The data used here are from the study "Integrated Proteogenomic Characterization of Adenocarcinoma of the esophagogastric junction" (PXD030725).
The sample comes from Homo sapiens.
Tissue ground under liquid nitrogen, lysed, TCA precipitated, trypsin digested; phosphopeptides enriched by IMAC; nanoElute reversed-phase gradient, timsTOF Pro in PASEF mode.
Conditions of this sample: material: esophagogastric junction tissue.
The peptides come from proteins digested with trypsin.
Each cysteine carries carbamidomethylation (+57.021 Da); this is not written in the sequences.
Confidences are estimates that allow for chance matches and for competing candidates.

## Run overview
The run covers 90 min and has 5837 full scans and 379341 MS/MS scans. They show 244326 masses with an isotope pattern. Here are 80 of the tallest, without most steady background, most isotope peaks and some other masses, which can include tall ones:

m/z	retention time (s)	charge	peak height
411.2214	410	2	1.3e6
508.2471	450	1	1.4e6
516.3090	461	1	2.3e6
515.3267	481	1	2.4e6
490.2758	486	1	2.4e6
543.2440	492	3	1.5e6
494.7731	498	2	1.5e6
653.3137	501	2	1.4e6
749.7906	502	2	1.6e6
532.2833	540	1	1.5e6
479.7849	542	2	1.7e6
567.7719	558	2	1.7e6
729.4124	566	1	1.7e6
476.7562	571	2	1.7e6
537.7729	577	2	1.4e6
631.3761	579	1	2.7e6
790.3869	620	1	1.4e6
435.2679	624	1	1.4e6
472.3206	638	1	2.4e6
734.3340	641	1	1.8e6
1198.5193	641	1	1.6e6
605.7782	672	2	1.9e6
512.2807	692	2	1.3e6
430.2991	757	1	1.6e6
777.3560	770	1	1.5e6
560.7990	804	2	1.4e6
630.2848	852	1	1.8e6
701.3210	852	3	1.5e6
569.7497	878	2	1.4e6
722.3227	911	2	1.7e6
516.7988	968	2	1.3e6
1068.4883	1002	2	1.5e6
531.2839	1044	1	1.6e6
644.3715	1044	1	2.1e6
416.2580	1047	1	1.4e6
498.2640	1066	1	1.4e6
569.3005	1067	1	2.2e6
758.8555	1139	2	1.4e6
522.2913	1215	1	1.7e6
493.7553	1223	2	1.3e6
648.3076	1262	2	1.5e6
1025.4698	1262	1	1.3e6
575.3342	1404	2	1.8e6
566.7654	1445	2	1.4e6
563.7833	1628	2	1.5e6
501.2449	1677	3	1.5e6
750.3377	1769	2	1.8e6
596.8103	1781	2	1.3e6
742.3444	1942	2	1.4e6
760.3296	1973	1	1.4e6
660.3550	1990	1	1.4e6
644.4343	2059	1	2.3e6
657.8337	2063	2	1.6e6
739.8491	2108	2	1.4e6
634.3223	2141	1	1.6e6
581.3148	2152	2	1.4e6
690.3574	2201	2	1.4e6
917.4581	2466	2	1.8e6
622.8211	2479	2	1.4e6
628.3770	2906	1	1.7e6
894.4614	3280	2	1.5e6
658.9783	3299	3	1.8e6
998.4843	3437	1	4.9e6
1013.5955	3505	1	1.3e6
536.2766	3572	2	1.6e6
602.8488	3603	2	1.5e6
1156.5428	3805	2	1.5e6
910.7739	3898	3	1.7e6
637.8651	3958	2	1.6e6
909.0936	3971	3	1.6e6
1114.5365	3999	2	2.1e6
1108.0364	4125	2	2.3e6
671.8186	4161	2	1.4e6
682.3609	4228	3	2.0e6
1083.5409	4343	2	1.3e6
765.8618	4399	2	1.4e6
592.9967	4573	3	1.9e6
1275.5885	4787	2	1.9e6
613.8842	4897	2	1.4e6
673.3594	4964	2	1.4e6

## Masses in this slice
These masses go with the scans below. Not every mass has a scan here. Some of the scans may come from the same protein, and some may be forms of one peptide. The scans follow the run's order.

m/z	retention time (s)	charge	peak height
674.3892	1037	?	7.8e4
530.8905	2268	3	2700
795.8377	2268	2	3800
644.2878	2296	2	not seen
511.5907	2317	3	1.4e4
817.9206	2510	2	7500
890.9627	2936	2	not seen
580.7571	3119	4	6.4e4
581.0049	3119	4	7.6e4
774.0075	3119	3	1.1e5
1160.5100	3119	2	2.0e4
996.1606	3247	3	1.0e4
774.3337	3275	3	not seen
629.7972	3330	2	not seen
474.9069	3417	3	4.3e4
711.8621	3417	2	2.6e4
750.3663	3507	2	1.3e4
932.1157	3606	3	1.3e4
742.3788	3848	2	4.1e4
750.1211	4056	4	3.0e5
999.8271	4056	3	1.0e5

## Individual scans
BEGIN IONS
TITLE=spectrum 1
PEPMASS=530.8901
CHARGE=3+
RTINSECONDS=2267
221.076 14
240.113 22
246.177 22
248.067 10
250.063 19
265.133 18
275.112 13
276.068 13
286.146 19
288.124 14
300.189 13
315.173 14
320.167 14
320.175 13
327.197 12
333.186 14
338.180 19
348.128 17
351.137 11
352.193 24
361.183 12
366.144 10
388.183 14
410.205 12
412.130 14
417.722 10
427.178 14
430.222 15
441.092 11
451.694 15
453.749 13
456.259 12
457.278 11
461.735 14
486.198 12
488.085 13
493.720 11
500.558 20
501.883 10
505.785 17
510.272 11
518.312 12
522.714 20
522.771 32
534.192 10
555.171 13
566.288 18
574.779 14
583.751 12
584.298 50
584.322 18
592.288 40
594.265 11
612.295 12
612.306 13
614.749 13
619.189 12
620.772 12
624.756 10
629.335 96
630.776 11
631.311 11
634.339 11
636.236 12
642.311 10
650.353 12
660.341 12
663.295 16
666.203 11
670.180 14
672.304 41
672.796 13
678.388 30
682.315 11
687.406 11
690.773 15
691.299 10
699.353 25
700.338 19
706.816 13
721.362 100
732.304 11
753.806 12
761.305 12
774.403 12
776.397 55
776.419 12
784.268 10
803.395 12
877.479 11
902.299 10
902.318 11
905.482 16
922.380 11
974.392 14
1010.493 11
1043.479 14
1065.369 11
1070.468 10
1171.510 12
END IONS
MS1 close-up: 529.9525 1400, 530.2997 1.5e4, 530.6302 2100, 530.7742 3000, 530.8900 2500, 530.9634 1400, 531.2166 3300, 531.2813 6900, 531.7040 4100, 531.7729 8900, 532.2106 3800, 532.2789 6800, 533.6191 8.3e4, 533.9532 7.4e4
Shortlist:
- SCCDYALHVDITH (confidence 99%)
Annotated peaks: 584.298 [y5], 721.362 [y6], 361.183 [y6^2], 417.722 [y7^2], 905.482 [y8], 592.288 [y10^2], 672.304 [y11^2], 501.883 [y12^3], 248.067 [b2], 352.193 [y3-18], 566.288 [y5-18], 663.295 [y11-18^2]

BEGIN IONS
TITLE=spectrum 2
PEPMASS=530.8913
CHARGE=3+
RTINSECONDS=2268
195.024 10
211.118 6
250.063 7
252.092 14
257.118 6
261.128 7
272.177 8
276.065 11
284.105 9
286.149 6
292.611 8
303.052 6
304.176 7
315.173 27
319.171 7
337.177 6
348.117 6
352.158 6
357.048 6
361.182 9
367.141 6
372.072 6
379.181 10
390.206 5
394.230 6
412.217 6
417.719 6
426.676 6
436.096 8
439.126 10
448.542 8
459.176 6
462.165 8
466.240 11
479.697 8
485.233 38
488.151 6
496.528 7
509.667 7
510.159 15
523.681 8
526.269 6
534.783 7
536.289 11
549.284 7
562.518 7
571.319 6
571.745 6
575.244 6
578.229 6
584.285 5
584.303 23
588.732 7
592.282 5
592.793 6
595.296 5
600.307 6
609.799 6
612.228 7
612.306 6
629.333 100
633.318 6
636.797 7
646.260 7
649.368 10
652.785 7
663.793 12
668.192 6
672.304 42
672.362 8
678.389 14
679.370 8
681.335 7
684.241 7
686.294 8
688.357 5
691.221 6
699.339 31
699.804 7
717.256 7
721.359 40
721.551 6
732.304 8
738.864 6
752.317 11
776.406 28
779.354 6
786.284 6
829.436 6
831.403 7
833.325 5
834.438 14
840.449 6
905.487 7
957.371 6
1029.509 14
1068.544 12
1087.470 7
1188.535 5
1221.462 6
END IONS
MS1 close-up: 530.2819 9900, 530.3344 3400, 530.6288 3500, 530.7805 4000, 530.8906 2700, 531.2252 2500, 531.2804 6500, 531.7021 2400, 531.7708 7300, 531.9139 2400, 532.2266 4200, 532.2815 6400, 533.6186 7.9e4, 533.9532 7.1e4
The same precursor as scan 1 and at about the same time. The peaks in common include scan 1's y5, y6, y6^2, y7^2, y8, y10^2 and y11^2.
Shortlist:
- SCCDYALHVDITH (confidence 99%)
Annotated peaks: 485.233 [y4], 584.303 [y5], 721.359 [y6], 361.182 [y6^2], 834.438 [y7], 417.719 [y7^2], 905.487 [y8], 1068.544 [y9], 534.783 [y9^2], 592.282 [y10^2], 672.304 [y11^2], 752.317 [y12^2], 1221.462 [b10], 352.158 [int(HVD)], 436.096 [int(CCD)], 439.126 [int(CDY)]

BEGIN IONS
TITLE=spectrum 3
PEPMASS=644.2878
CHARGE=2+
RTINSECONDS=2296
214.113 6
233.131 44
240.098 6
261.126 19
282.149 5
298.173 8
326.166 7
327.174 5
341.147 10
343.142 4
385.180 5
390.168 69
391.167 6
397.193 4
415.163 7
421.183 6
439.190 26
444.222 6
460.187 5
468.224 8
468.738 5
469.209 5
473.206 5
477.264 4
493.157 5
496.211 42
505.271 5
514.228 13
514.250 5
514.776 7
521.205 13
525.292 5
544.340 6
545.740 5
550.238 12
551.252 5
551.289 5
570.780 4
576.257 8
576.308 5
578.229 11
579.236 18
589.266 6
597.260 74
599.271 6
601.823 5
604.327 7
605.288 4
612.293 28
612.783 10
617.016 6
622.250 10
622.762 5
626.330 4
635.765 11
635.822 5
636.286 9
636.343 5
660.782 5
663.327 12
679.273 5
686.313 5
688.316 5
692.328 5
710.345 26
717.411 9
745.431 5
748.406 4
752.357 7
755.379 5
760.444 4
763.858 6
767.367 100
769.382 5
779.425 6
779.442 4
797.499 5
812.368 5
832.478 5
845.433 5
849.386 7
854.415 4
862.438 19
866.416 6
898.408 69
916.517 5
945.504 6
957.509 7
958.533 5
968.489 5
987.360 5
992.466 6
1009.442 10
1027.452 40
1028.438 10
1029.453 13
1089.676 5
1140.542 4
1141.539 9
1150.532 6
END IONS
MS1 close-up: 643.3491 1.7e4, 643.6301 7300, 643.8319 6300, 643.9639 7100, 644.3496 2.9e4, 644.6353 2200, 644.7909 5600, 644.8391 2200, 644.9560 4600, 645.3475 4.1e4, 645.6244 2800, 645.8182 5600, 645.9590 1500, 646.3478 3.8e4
Shortlist:
- M(ox)LEMGITGPEGH (confidence 99%)
Annotated peaks: 439.190 [y4], 496.211 [y5], 597.260 [y6], 710.345 [y7], 767.367 [y8], 898.408 [y9], 1027.452 [y10], 514.228 [y10^2], 1140.542 [y11], 261.126 [b2], 390.168 [b3], 521.205 [b4], 578.229 [b5], 849.386 [b8], 421.183 [y4-18], 692.328 [y7-18], 1009.442 [y10-18], 233.131 [a2], 550.238 [a5], 612.293 [parent-64^2], 635.765 [parent-17^2], 341.147 [int(GPEG)]

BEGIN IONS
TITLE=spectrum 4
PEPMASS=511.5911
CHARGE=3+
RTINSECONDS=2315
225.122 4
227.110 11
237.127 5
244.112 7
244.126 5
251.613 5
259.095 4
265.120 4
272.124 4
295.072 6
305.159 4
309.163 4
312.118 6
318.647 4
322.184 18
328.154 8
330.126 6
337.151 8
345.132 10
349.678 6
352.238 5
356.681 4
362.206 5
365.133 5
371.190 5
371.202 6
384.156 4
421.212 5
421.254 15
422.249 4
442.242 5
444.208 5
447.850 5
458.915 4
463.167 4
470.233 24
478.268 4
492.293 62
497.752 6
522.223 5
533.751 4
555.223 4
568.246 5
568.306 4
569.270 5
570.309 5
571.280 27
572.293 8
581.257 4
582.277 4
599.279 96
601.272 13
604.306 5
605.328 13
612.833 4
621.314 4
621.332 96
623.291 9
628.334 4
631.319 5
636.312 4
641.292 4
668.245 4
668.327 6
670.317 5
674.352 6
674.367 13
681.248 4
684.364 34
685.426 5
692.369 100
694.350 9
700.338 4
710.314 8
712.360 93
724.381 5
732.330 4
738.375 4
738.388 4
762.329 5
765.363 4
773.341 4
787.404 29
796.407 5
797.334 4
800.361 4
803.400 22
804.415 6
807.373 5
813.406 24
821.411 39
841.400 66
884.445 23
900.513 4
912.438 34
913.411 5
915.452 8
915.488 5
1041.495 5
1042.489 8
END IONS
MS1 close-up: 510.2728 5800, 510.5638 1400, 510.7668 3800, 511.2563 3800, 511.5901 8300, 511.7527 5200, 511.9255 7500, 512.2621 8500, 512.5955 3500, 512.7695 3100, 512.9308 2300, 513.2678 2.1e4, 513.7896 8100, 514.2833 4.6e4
Shortlist:
- SRPEELEAEAVFR (confidence 99%)
Annotated peaks: 322.184 [y2], 421.254 [y3], 492.293 [y4], 621.332 [y5], 692.369 [y6], 821.411 [y7], 470.233 [b4], 599.279 [b5], 712.360 [b6], 356.681 [b6^2], 841.400 [b7], 912.438 [b8], 305.159 [y2-17], 604.306 [y5-17], 803.400 [y7-18], 636.312 [y11-18^2], 227.110 [b2-17], 694.350 [b6-18], 442.242 [a4], 571.280 [a5], 684.364 [a6], 813.406 [a7], 884.445 [a8], 272.124 [int(AEA)], 312.118 [int(EAE-18)], 330.126 [int(EAE)], 371.190 [int(AEAV)]

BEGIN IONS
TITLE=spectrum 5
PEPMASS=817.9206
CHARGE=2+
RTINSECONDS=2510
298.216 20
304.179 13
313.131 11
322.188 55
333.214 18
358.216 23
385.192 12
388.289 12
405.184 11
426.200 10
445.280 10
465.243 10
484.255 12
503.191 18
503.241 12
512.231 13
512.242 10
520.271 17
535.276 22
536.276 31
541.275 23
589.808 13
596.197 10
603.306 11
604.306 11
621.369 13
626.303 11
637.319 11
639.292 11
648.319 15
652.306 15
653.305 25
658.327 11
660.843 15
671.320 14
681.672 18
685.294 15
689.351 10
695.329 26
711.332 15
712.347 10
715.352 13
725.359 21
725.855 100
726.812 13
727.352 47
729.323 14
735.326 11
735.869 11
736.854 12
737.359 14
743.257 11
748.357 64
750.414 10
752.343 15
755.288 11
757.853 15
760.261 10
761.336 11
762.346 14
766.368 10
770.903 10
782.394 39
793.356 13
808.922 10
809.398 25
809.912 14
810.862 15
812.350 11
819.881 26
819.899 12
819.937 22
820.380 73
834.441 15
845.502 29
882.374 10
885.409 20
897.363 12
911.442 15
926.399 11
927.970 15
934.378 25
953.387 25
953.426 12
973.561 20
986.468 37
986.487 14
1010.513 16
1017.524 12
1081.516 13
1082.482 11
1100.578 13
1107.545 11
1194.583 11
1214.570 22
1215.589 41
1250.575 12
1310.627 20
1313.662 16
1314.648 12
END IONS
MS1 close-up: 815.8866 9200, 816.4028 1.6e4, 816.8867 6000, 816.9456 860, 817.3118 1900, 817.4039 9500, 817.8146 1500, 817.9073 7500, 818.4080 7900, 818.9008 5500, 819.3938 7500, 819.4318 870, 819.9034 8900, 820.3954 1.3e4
Shortlist:
- ALHVDITHWNDSVK (confidence 99%)
Annotated peaks: 333.214 [y3], 748.357 [y6], 885.409 [y7], 986.468 [y8], 1214.570 [y10], 1313.662 [y11], 725.855 [y12^2], 782.394 [y13^2], 322.188 [b3], 536.276 [b5], 750.414 [b7], 695.329 [b12^2], 541.275 [y9-18^2], 648.319 [y11-18^2], 304.179 [b3-18], 735.869 [b13-18^2], 808.922 [parent-18^2], 809.398 [parent-17^2], 465.243 [int(LHVD)], 503.191 [int(WNDS)]

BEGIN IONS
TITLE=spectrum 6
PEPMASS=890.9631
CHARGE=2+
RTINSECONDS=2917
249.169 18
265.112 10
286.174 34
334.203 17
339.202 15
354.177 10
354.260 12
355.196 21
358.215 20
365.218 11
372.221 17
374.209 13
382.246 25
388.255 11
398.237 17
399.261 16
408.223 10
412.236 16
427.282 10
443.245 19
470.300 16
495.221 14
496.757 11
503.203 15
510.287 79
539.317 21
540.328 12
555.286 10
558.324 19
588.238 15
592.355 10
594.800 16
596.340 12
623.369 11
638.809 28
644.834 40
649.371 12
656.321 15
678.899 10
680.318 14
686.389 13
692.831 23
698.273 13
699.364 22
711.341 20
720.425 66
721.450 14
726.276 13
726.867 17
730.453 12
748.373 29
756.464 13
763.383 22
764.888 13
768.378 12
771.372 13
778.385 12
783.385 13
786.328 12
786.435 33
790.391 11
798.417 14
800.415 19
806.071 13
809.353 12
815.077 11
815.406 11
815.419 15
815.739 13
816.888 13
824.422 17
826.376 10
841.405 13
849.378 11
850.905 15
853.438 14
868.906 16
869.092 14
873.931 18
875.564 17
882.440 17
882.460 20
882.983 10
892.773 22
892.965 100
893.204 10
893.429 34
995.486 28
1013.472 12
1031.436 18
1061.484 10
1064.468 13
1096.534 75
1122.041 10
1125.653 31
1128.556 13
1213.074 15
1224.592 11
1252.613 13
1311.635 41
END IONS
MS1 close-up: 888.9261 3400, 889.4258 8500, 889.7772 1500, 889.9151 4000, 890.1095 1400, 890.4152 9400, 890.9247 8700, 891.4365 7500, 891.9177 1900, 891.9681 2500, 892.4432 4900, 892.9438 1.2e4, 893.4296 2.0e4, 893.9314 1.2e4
Shortlist:
- AITIASQTN(deam)CPLYVTK (confidence 99%)
Annotated peaks: 510.287 [y4], 623.369 [y5], 720.425 [y6], 995.486 [y8], 1096.534 [y9], 1224.592 [y10], 1311.635 [y11], 656.321 [y11^2], 748.373 [y13^2], 286.174 [b3], 399.261 [b4], 470.300 [b5], 786.435 [b8], 1061.484 [b10], 790.391 [y14-17^2], 539.317 [b6-18], 882.440 [parent-17^2], 374.209 [int(PLY)]

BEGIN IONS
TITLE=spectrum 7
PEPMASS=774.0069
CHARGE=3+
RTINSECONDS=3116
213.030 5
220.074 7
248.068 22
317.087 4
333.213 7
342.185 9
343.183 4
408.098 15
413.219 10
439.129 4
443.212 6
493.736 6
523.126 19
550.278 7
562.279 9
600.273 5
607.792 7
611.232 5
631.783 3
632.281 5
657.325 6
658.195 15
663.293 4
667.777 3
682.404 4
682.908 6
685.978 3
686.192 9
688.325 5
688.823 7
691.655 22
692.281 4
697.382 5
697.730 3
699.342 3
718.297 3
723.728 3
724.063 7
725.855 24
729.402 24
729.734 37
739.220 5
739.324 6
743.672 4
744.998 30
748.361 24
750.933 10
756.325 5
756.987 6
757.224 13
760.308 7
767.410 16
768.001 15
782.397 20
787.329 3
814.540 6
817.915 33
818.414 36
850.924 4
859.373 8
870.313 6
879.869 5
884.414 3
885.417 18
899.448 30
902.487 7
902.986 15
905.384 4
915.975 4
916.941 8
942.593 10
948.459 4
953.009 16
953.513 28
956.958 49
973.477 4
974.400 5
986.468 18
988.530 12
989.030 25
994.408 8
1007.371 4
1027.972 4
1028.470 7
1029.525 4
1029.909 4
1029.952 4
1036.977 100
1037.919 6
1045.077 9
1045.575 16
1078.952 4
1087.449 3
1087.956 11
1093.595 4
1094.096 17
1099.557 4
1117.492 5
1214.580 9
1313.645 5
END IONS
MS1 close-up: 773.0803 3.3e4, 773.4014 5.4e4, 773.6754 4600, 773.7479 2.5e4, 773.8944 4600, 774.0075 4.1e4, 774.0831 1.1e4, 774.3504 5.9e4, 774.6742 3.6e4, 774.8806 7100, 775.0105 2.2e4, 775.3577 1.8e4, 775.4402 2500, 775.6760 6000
Against scan 5, the neutral mass is about 685.17 Da heavier. Shared peaks include scan 5's y3, y6, y7, y8, y10, y11, y12^2 and y13^2. Moved by the same mass, divided by the ion's charge: scan 5's b3 to 1007.371 (b8 here), b12^2 to 1037.919 (b17^2 here).
Shortlist:
- SCCDYALHVDITHWNDSVK (confidence 99%)
Annotated peaks: 333.213 [y3], 562.279 [y5], 748.361 [y6], 885.417 [y7], 443.212 [y7^2], 986.468 [y8], 493.736 [y8^2], 1099.557 [y9], 550.278 [y9^2], 1214.580 [y10], 607.792 [y10^2], 1313.645 [y11], 657.325 [y11^2], 725.855 [y12^2], 782.397 [y13^2], 817.915 [y14^2], 899.448 [y15^2], 956.958 [y16^2], 1036.977 [y17^2], 691.655 [y17^3], 744.998 [y18^3], 248.068 [b2], 408.098 [b3], 523.126 [b4], 686.192 [b5], 757.224 [b6], 870.313 [b7], 1007.371 [b8], 611.232 [b10^2], 667.777 [b11^2], 718.297 [b12^2], 879.869 [b14^2], 994.408 [b16^2], 1037.919 [b17^2], 1087.449 [b18^2], 1027.972 [y17-18^2], 1028.470 [y17-17^2], 739.220 [b6-18], 1078.952 [b18-17^2], 220.074 [a2], 658.195 [a5], 768.001 [parent-18^3], 439.129 [int(CDY)], 818.414 [y14^2+i]
Probable second peptide in the scan: MPLATSTDHGHNLQTVQLLIK [z=3] - 342.185 [b3], 413.219 [b4], 814.540 [y7], 942.593 [y8]

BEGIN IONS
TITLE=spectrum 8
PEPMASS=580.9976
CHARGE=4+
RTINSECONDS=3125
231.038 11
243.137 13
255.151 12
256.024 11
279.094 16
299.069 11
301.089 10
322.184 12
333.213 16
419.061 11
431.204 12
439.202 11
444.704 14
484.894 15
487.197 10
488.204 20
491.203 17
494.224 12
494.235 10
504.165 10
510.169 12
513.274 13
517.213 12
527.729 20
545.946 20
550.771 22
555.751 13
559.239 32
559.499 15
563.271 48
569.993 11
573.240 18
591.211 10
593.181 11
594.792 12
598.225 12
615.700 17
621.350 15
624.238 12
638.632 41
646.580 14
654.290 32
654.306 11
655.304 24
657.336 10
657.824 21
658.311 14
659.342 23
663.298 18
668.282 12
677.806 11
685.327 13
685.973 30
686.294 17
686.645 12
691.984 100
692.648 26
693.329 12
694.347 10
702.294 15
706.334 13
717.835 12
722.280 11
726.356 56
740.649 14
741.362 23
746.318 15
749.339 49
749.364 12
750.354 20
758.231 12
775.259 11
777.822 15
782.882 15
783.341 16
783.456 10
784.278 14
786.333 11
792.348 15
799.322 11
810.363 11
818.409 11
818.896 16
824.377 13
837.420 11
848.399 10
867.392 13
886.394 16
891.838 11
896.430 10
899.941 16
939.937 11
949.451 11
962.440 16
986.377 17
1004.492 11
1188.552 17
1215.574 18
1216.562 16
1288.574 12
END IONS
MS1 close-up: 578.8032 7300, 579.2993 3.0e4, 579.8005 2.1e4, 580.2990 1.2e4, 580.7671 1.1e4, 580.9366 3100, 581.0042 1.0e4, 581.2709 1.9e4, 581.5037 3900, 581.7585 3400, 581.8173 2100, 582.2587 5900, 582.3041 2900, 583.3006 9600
Relative to scan 7, the neutral mass is about 0.96 Da heavier. The peaks in common include that scan's y3. Shifted by that mass, divided by the ion's charge: that scan's y6 to 749.339, y7 to 886.394, y9^2 to 550.771, y13^2 to 782.882, y14^2 to 818.409.
Shortlist:
- SCCDYALHVDITHWN(deam)DSVK (confidence 95%)
Annotated peaks: 333.213 [y3], 563.271 [y5], 749.339 [y6], 886.394 [y7], 494.235 [y8^2], 550.771 [y9^2], 1215.574 [y10], 657.824 [y11^2], 726.356 [y12^2], 782.882 [y13^2], 818.409 [y14^2], 545.946 [y14^3], 899.941 [y15^2], 638.632 [y16^3], 691.984 [y17^3], 717.835 [y12-17^2], 777.822 [b13-18^2], 986.377 [b16-17^2], 322.184 [int(ALH)]

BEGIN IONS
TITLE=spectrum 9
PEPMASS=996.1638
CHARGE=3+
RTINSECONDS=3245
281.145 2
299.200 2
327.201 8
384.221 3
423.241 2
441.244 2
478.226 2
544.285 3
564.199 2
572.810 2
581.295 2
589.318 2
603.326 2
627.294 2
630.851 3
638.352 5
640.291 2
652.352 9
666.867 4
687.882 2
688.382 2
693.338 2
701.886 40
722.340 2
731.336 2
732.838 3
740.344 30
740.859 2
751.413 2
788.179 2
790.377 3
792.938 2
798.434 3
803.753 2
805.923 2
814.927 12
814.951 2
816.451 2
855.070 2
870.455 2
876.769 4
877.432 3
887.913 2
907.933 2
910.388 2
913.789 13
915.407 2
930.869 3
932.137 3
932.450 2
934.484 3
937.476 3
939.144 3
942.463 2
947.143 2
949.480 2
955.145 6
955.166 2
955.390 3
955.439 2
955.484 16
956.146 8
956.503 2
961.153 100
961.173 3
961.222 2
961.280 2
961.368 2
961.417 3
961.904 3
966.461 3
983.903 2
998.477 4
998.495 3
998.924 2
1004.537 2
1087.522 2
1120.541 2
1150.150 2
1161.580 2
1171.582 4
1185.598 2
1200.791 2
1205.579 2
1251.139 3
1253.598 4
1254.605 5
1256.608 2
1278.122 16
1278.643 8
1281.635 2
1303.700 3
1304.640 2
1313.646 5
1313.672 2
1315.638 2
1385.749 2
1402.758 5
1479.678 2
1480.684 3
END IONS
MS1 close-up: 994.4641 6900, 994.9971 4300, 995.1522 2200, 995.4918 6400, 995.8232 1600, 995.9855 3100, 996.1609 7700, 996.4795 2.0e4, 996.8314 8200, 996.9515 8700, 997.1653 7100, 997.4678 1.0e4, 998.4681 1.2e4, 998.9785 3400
Shortlist: no peptide assigned

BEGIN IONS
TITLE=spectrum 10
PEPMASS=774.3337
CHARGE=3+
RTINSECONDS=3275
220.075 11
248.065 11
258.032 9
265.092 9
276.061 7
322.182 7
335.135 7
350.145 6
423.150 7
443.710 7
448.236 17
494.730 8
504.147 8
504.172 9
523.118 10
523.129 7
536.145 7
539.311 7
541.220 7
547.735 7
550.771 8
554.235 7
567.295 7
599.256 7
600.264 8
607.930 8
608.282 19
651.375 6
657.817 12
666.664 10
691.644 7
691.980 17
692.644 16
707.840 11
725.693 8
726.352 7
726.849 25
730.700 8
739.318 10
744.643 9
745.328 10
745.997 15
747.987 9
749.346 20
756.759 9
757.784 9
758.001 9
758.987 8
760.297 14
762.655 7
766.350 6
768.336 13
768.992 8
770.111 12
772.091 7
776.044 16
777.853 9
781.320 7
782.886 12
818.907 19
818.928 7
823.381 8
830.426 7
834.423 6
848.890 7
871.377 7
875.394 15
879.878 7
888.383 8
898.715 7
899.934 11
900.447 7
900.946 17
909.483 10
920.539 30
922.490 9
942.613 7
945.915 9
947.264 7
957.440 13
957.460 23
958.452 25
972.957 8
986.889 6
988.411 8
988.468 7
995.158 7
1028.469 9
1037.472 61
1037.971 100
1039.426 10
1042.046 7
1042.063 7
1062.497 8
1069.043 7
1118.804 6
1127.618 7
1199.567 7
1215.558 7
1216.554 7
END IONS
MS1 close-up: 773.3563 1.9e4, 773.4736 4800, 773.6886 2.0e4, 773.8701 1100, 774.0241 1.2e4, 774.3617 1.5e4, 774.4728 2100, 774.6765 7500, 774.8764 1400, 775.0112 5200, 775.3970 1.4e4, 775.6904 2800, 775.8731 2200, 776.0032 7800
Same neutral mass as scan 8, in a different charge state, but 3 min later. Shared peaks include scan 8's y6, y9^2, y10, y11^2, y12^2, y13^2, y15^2 and y17^3.
Shortlist:
- SCCDYALHVDITHWN(deam)DSVK (confidence 98%)
Annotated peaks: 448.236 [y4], 749.346 [y6], 443.710 [y7^2], 550.771 [y9^2], 1215.558 [y10], 608.282 [y10^2], 657.817 [y11^2], 726.352 [y12^2], 782.886 [y13^2], 899.934 [y15^2], 957.460 [y16^2], 1037.472 [y17^2], 691.980 [y17^3], 745.328 [y18^3], 248.065 [b2], 523.129 [b4], 879.878 [b14^2], 1028.469 [y17-18^2], 220.075 [a2], 768.336 [parent-18^3], 504.172 [int(WN(deam)DS)], 1037.971 [y17^2+i], 1216.554 [y10+i]

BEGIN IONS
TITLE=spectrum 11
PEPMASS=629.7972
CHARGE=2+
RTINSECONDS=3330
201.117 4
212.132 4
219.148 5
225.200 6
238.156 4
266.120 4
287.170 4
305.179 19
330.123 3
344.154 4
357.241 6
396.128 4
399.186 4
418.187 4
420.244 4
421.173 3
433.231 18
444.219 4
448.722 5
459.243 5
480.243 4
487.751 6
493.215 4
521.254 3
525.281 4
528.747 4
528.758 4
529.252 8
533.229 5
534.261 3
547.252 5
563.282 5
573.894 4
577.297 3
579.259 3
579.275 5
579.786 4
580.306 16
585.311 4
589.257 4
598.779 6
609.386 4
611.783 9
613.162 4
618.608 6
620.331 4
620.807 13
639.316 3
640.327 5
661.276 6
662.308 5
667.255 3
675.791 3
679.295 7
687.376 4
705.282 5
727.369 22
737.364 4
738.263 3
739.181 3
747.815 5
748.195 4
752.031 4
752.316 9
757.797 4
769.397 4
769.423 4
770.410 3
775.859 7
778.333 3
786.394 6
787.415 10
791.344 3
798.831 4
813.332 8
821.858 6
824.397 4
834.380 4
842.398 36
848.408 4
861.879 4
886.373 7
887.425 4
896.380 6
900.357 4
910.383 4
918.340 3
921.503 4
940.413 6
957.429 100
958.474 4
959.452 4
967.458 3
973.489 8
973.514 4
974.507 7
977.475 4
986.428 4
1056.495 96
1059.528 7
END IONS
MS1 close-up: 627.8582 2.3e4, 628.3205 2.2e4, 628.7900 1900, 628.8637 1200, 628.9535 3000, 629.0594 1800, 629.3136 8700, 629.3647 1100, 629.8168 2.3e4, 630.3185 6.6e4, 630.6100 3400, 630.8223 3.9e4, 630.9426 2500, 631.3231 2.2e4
Shortlist:
- TTVDDFFQGTK (confidence 99%)
Annotated peaks: 305.179 [y3], 580.306 [y5], 727.369 [y6], 842.398 [y7], 957.429 [y8], 1056.495 [y9], 528.758 [y9^2], 579.275 [y10^2], 679.295 [b6], 287.170 [y3-18], 563.282 [y5-17], 824.397 [y7-18], 940.413 [y8-17], 399.186 [b4-18], 661.276 [b6-18]

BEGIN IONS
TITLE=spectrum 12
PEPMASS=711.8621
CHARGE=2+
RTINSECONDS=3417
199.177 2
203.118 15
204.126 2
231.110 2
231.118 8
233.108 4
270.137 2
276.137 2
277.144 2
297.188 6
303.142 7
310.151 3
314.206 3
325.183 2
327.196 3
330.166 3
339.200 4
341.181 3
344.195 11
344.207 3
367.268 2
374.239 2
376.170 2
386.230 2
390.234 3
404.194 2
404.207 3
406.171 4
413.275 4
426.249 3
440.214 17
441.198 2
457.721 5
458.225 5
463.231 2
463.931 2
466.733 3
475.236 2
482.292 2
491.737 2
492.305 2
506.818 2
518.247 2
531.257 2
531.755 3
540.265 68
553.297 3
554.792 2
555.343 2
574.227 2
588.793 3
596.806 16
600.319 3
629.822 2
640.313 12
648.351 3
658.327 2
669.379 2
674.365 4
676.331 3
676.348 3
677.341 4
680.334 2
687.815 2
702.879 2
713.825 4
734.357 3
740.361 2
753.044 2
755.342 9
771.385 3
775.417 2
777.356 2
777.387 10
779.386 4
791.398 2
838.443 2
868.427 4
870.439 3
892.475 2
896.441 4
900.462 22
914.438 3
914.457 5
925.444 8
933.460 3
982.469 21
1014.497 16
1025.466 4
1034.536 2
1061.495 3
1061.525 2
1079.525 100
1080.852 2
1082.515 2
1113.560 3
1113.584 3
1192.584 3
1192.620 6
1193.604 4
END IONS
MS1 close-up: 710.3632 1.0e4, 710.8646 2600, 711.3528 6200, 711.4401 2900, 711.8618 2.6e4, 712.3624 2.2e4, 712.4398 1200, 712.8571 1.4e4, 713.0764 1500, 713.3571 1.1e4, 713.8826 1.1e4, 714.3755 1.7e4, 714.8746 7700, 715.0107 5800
Shortlist:
- MVIPGGIDVHTHF (confidence 99%)
Annotated peaks: 303.142 [y2], 404.194 [y3], 640.313 [y5], 755.342 [y6], 868.427 [y7], 925.444 [y8], 463.231 [y8^2], 982.469 [y9], 491.737 [y9^2], 1079.525 [y10], 540.265 [y10^2], 1192.620 [y11], 596.806 [y11^2], 231.118 [b2], 344.195 [b3], 1061.525 [y10-18], 531.257 [y10-18^2], 203.118 [a2], 325.183 [int(IPGG)], 376.170 [int(HTH)], 440.214 [int(PGGID)], 475.236 [int(VHTH)], 531.755 [y10-18^2+i]

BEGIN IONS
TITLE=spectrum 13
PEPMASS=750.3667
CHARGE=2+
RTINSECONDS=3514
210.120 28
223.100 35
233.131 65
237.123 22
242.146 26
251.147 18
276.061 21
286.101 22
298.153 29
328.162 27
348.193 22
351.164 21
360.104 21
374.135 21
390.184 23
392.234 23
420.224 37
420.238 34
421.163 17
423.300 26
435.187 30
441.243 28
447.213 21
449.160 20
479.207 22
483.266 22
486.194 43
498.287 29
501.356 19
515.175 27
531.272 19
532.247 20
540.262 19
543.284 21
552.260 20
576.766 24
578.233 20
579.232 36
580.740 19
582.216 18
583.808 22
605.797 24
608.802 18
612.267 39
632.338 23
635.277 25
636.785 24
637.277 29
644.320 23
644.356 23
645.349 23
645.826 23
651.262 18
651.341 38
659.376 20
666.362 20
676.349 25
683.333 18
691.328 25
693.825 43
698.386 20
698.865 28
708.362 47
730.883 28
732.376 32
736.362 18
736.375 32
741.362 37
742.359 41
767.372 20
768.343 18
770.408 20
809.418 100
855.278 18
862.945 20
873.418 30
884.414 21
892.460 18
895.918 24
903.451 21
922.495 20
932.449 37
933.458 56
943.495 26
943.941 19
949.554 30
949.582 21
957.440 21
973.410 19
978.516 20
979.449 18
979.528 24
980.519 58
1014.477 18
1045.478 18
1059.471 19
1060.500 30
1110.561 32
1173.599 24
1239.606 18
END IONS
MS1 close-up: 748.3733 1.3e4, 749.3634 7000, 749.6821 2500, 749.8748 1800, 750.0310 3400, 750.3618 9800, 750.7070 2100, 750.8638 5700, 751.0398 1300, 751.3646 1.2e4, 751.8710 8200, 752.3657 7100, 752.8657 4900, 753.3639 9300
Relative to scan 3, this peptide measures about 212.16 Da heavier. The peaks in common include that scan's b5. Shifted by that mass: scan 3's y4 to 651.341 (y6 here), y5 to 708.362 (y7 here), y6 to 809.418 (y8 here), y7 to 922.495 (y9 here), y8 to 979.528 (y10 here).
Shortlist:
- M(ox)LEMGITGPEGHVL (confidence 90%)
- MLEM(ox)GITGPEGHVL (confidence 5%)
The site of the modification is ambiguous.
Annotated peaks (top candidate): 651.341 [y6], 708.362 [y7], 809.418 [y8], 922.495 [y9], 979.528 [y10], 1110.561 [y11], 1239.606 [y12], 578.233 [b5], 691.328 [b6], 635.277 [b12^2], 233.131 [a2], 741.362 [parent-18^2]

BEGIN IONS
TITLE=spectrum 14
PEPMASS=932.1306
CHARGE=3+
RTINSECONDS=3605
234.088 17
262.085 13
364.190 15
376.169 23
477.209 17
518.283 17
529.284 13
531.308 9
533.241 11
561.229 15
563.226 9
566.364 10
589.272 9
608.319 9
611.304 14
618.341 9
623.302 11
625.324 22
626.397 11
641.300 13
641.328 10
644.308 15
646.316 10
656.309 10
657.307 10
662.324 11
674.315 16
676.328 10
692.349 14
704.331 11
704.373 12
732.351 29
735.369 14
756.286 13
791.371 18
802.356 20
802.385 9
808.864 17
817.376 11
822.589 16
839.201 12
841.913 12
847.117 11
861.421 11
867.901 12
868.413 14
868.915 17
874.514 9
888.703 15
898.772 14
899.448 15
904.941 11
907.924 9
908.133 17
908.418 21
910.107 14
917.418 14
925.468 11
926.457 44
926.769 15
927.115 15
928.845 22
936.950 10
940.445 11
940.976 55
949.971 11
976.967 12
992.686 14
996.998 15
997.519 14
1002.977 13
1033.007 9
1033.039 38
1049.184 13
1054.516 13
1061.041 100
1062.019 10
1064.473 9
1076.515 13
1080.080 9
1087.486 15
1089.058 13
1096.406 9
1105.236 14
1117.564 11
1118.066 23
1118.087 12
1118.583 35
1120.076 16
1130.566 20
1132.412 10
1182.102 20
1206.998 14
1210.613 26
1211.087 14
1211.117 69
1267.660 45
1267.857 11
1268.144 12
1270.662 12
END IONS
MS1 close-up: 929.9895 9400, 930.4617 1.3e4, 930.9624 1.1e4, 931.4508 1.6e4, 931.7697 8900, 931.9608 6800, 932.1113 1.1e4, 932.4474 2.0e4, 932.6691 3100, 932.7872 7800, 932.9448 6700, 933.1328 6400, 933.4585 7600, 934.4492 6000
Shortlist:
- TCLGELGAIAQVHAENGDIIAQEQTR (confidence 90%)
Annotated peaks: 732.351 [y6], 1130.566 [y10], 791.371 [y14^2], 904.941 [y16^2], 940.445 [y17^2], 996.998 [y18^2], 1061.041 [y20^2], 1117.564 [y21^2], 1182.102 [y22^2], 1210.613 [y23^2], 262.085 [b2], 561.229 [b5], 674.315 [b6], 802.385 [b8], 861.421 [b17^2], 644.308 [y5-17], 656.309 [b6-18], 234.088 [a2], 646.316 [a6], 926.457 [parent-17^3], 1118.066 [y21^2+i], 1211.117 [y23^2+i]

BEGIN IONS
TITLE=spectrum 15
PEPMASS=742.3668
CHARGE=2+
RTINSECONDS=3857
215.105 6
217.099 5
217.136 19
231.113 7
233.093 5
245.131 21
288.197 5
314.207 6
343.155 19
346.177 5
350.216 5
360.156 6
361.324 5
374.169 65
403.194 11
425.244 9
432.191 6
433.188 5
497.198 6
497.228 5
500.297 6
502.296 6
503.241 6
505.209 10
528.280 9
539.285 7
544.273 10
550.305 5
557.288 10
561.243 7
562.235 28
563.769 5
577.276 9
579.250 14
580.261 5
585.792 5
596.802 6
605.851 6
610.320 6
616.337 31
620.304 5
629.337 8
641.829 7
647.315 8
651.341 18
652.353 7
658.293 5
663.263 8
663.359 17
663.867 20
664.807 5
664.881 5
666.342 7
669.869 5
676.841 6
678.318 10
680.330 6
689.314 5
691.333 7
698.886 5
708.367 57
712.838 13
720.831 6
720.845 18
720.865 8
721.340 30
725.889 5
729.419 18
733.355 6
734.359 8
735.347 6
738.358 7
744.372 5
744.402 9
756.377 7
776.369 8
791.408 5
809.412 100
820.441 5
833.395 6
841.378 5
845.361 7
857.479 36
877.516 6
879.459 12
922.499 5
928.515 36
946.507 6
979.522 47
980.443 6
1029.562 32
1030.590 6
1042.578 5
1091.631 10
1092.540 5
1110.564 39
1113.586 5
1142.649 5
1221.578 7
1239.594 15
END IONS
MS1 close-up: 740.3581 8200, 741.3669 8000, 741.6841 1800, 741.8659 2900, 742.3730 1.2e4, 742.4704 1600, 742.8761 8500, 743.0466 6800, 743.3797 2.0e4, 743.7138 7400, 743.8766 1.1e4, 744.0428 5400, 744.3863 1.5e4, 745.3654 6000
Against scan 13, this peptide measures about 16.00 Da lighter. Recurring here: scan 13's y6, y7, y8, y9, y10, y11 and y12. Shifted by that mass: that scan's b5 to 562.235.
Shortlist:
- MLEMGITGPEGHVL (confidence 99%)
Annotated peaks: 425.244 [y4], 651.341 [y6], 708.367 [y7], 809.412 [y8], 922.499 [y9], 979.522 [y10], 1110.564 [y11], 1239.594 [y12], 620.304 [y12^2], 676.841 [y13^2], 245.131 [b2], 374.169 [b3], 505.209 [b4], 562.235 [b5], 776.369 [b7], 833.395 [b8], 350.216 [y3-18], 791.408 [y8-18], 1092.540 [y11-18], 1221.578 [y12-18], 217.136 [a2], 346.177 [a3], 733.355 [parent-18^2]

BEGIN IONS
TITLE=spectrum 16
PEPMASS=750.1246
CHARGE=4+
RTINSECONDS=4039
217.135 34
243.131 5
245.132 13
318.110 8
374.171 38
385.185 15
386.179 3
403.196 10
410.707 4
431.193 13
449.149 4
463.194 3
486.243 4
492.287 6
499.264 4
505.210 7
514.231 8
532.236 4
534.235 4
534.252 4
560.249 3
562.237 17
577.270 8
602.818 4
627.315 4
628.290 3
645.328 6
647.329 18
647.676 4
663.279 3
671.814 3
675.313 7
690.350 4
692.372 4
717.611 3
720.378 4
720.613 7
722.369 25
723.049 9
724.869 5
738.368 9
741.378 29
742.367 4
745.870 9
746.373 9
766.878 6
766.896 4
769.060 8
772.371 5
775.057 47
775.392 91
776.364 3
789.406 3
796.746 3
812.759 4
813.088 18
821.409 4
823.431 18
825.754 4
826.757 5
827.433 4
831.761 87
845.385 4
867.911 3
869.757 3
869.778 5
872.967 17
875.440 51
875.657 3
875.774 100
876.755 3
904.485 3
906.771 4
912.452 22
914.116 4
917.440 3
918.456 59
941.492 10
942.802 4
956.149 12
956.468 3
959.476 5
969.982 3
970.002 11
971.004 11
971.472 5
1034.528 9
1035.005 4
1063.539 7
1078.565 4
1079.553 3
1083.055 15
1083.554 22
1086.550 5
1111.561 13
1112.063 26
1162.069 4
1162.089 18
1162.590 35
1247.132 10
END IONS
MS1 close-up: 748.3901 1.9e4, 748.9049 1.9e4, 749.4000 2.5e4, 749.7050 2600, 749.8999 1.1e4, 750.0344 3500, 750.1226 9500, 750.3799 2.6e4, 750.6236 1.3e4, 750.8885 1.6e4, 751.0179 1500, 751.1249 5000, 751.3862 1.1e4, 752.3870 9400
Compared with scan 4, the neutral mass is about 1464.72 Da heavier. Shared peaks include that scan's y4, y6 and y7.
Shortlist:
- MLEMGITGPEGHVLSRPEELEAEAVFR (confidence 99%)
Annotated peaks: 492.287 [y4], 692.372 [y6], 821.409 [y7], 1063.539 [y9], 645.328 [y11^2], 766.896 [y13^2], 823.431 [y14^2], 872.967 [y15^2], 941.492 [y16^2], 970.002 [y17^2], 1034.528 [y18^2], 1083.055 [y19^2], 722.369 [y19^3], 1111.561 [y20^2], 741.378 [y20^3], 1162.089 [y21^2], 775.057 [y21^3], 812.759 [y22^3], 1247.132 [y23^2], 831.761 [y23^3], 875.440 [y24^3], 918.456 [y25^3], 956.149 [y26^3], 245.132 [b2], 374.171 [b3], 505.210 [b4], 562.237 [b5], 675.313 [b6], 776.364 [b7], 959.476 [b18-17^2], 217.135 [a2], 745.870 [parent-17^4], 318.110 [int(EMG)], 431.193 [int(LEMG)], 775.392 [y21^3+i], 875.774 [y24^3+i], 1083.554 [y19^2+i], 1112.063 [y20^2+i], 1162.590 [y21^2+i]

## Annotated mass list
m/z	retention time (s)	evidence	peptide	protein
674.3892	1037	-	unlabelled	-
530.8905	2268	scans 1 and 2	SCCDYALHVDITH	DPYSL3
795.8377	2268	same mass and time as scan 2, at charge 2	SCCDYALHVDITH	DPYSL3
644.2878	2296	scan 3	M(ox)LEMGITGPEGH	DPYSL3
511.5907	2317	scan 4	SRPEELEAEAVFR	DPYSL3 (or a close relative)
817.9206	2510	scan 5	ALHVDITHWNDSVK	DPYSL3
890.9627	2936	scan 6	AITIASQTN(deam)CPLYVTK	DPYSL3
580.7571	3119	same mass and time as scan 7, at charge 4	SCCDYALHVDITHWNDSVK	DPYSL3
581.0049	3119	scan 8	SCCDYALHVDITHWN(deam)DSVK	DPYSL3
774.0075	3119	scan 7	SCCDYALHVDITHWNDSVK	DPYSL3
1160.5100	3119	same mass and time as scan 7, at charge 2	SCCDYALHVDITHWNDSVK	DPYSL3
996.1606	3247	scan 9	unlabelled	-
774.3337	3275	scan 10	SCCDYALHVDITHWN(deam)DSVK	DPYSL3
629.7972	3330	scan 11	TTVDDFFQGTK	DPYSL3
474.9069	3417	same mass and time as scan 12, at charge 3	MVIPGGIDVHTHF	DPYSL3
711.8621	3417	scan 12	MVIPGGIDVHTHF	DPYSL3
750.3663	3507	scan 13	M(ox)LEMGITGPEGHVL (site uncertain)	DPYSL3
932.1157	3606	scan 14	TCLGELGAIAQVHAENGDIIAQEQTR	DPYSL3
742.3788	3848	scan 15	MLEMGITGPEGHVL	DPYSL3
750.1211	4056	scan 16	MLEMGITGPEGHVLSRPEELEAEAVFR	DPYSL3
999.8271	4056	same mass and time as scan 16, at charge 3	MLEMGITGPEGHVLSRPEELEAEAVFR	DPYSL3

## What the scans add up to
- Scans 1, 2, 3, 4, 5, 6, 7, 8, 10, 11, 12, 13, 14, 15 and 16: 11 peptides of Dihydropyrimidinase-related protein 3 (DPYSL3, Q14195). These scans cover residues 64-76, 84-94, 131-149 and 186-254 of its 570 residues. 1 of the peptides could also come from a close relative.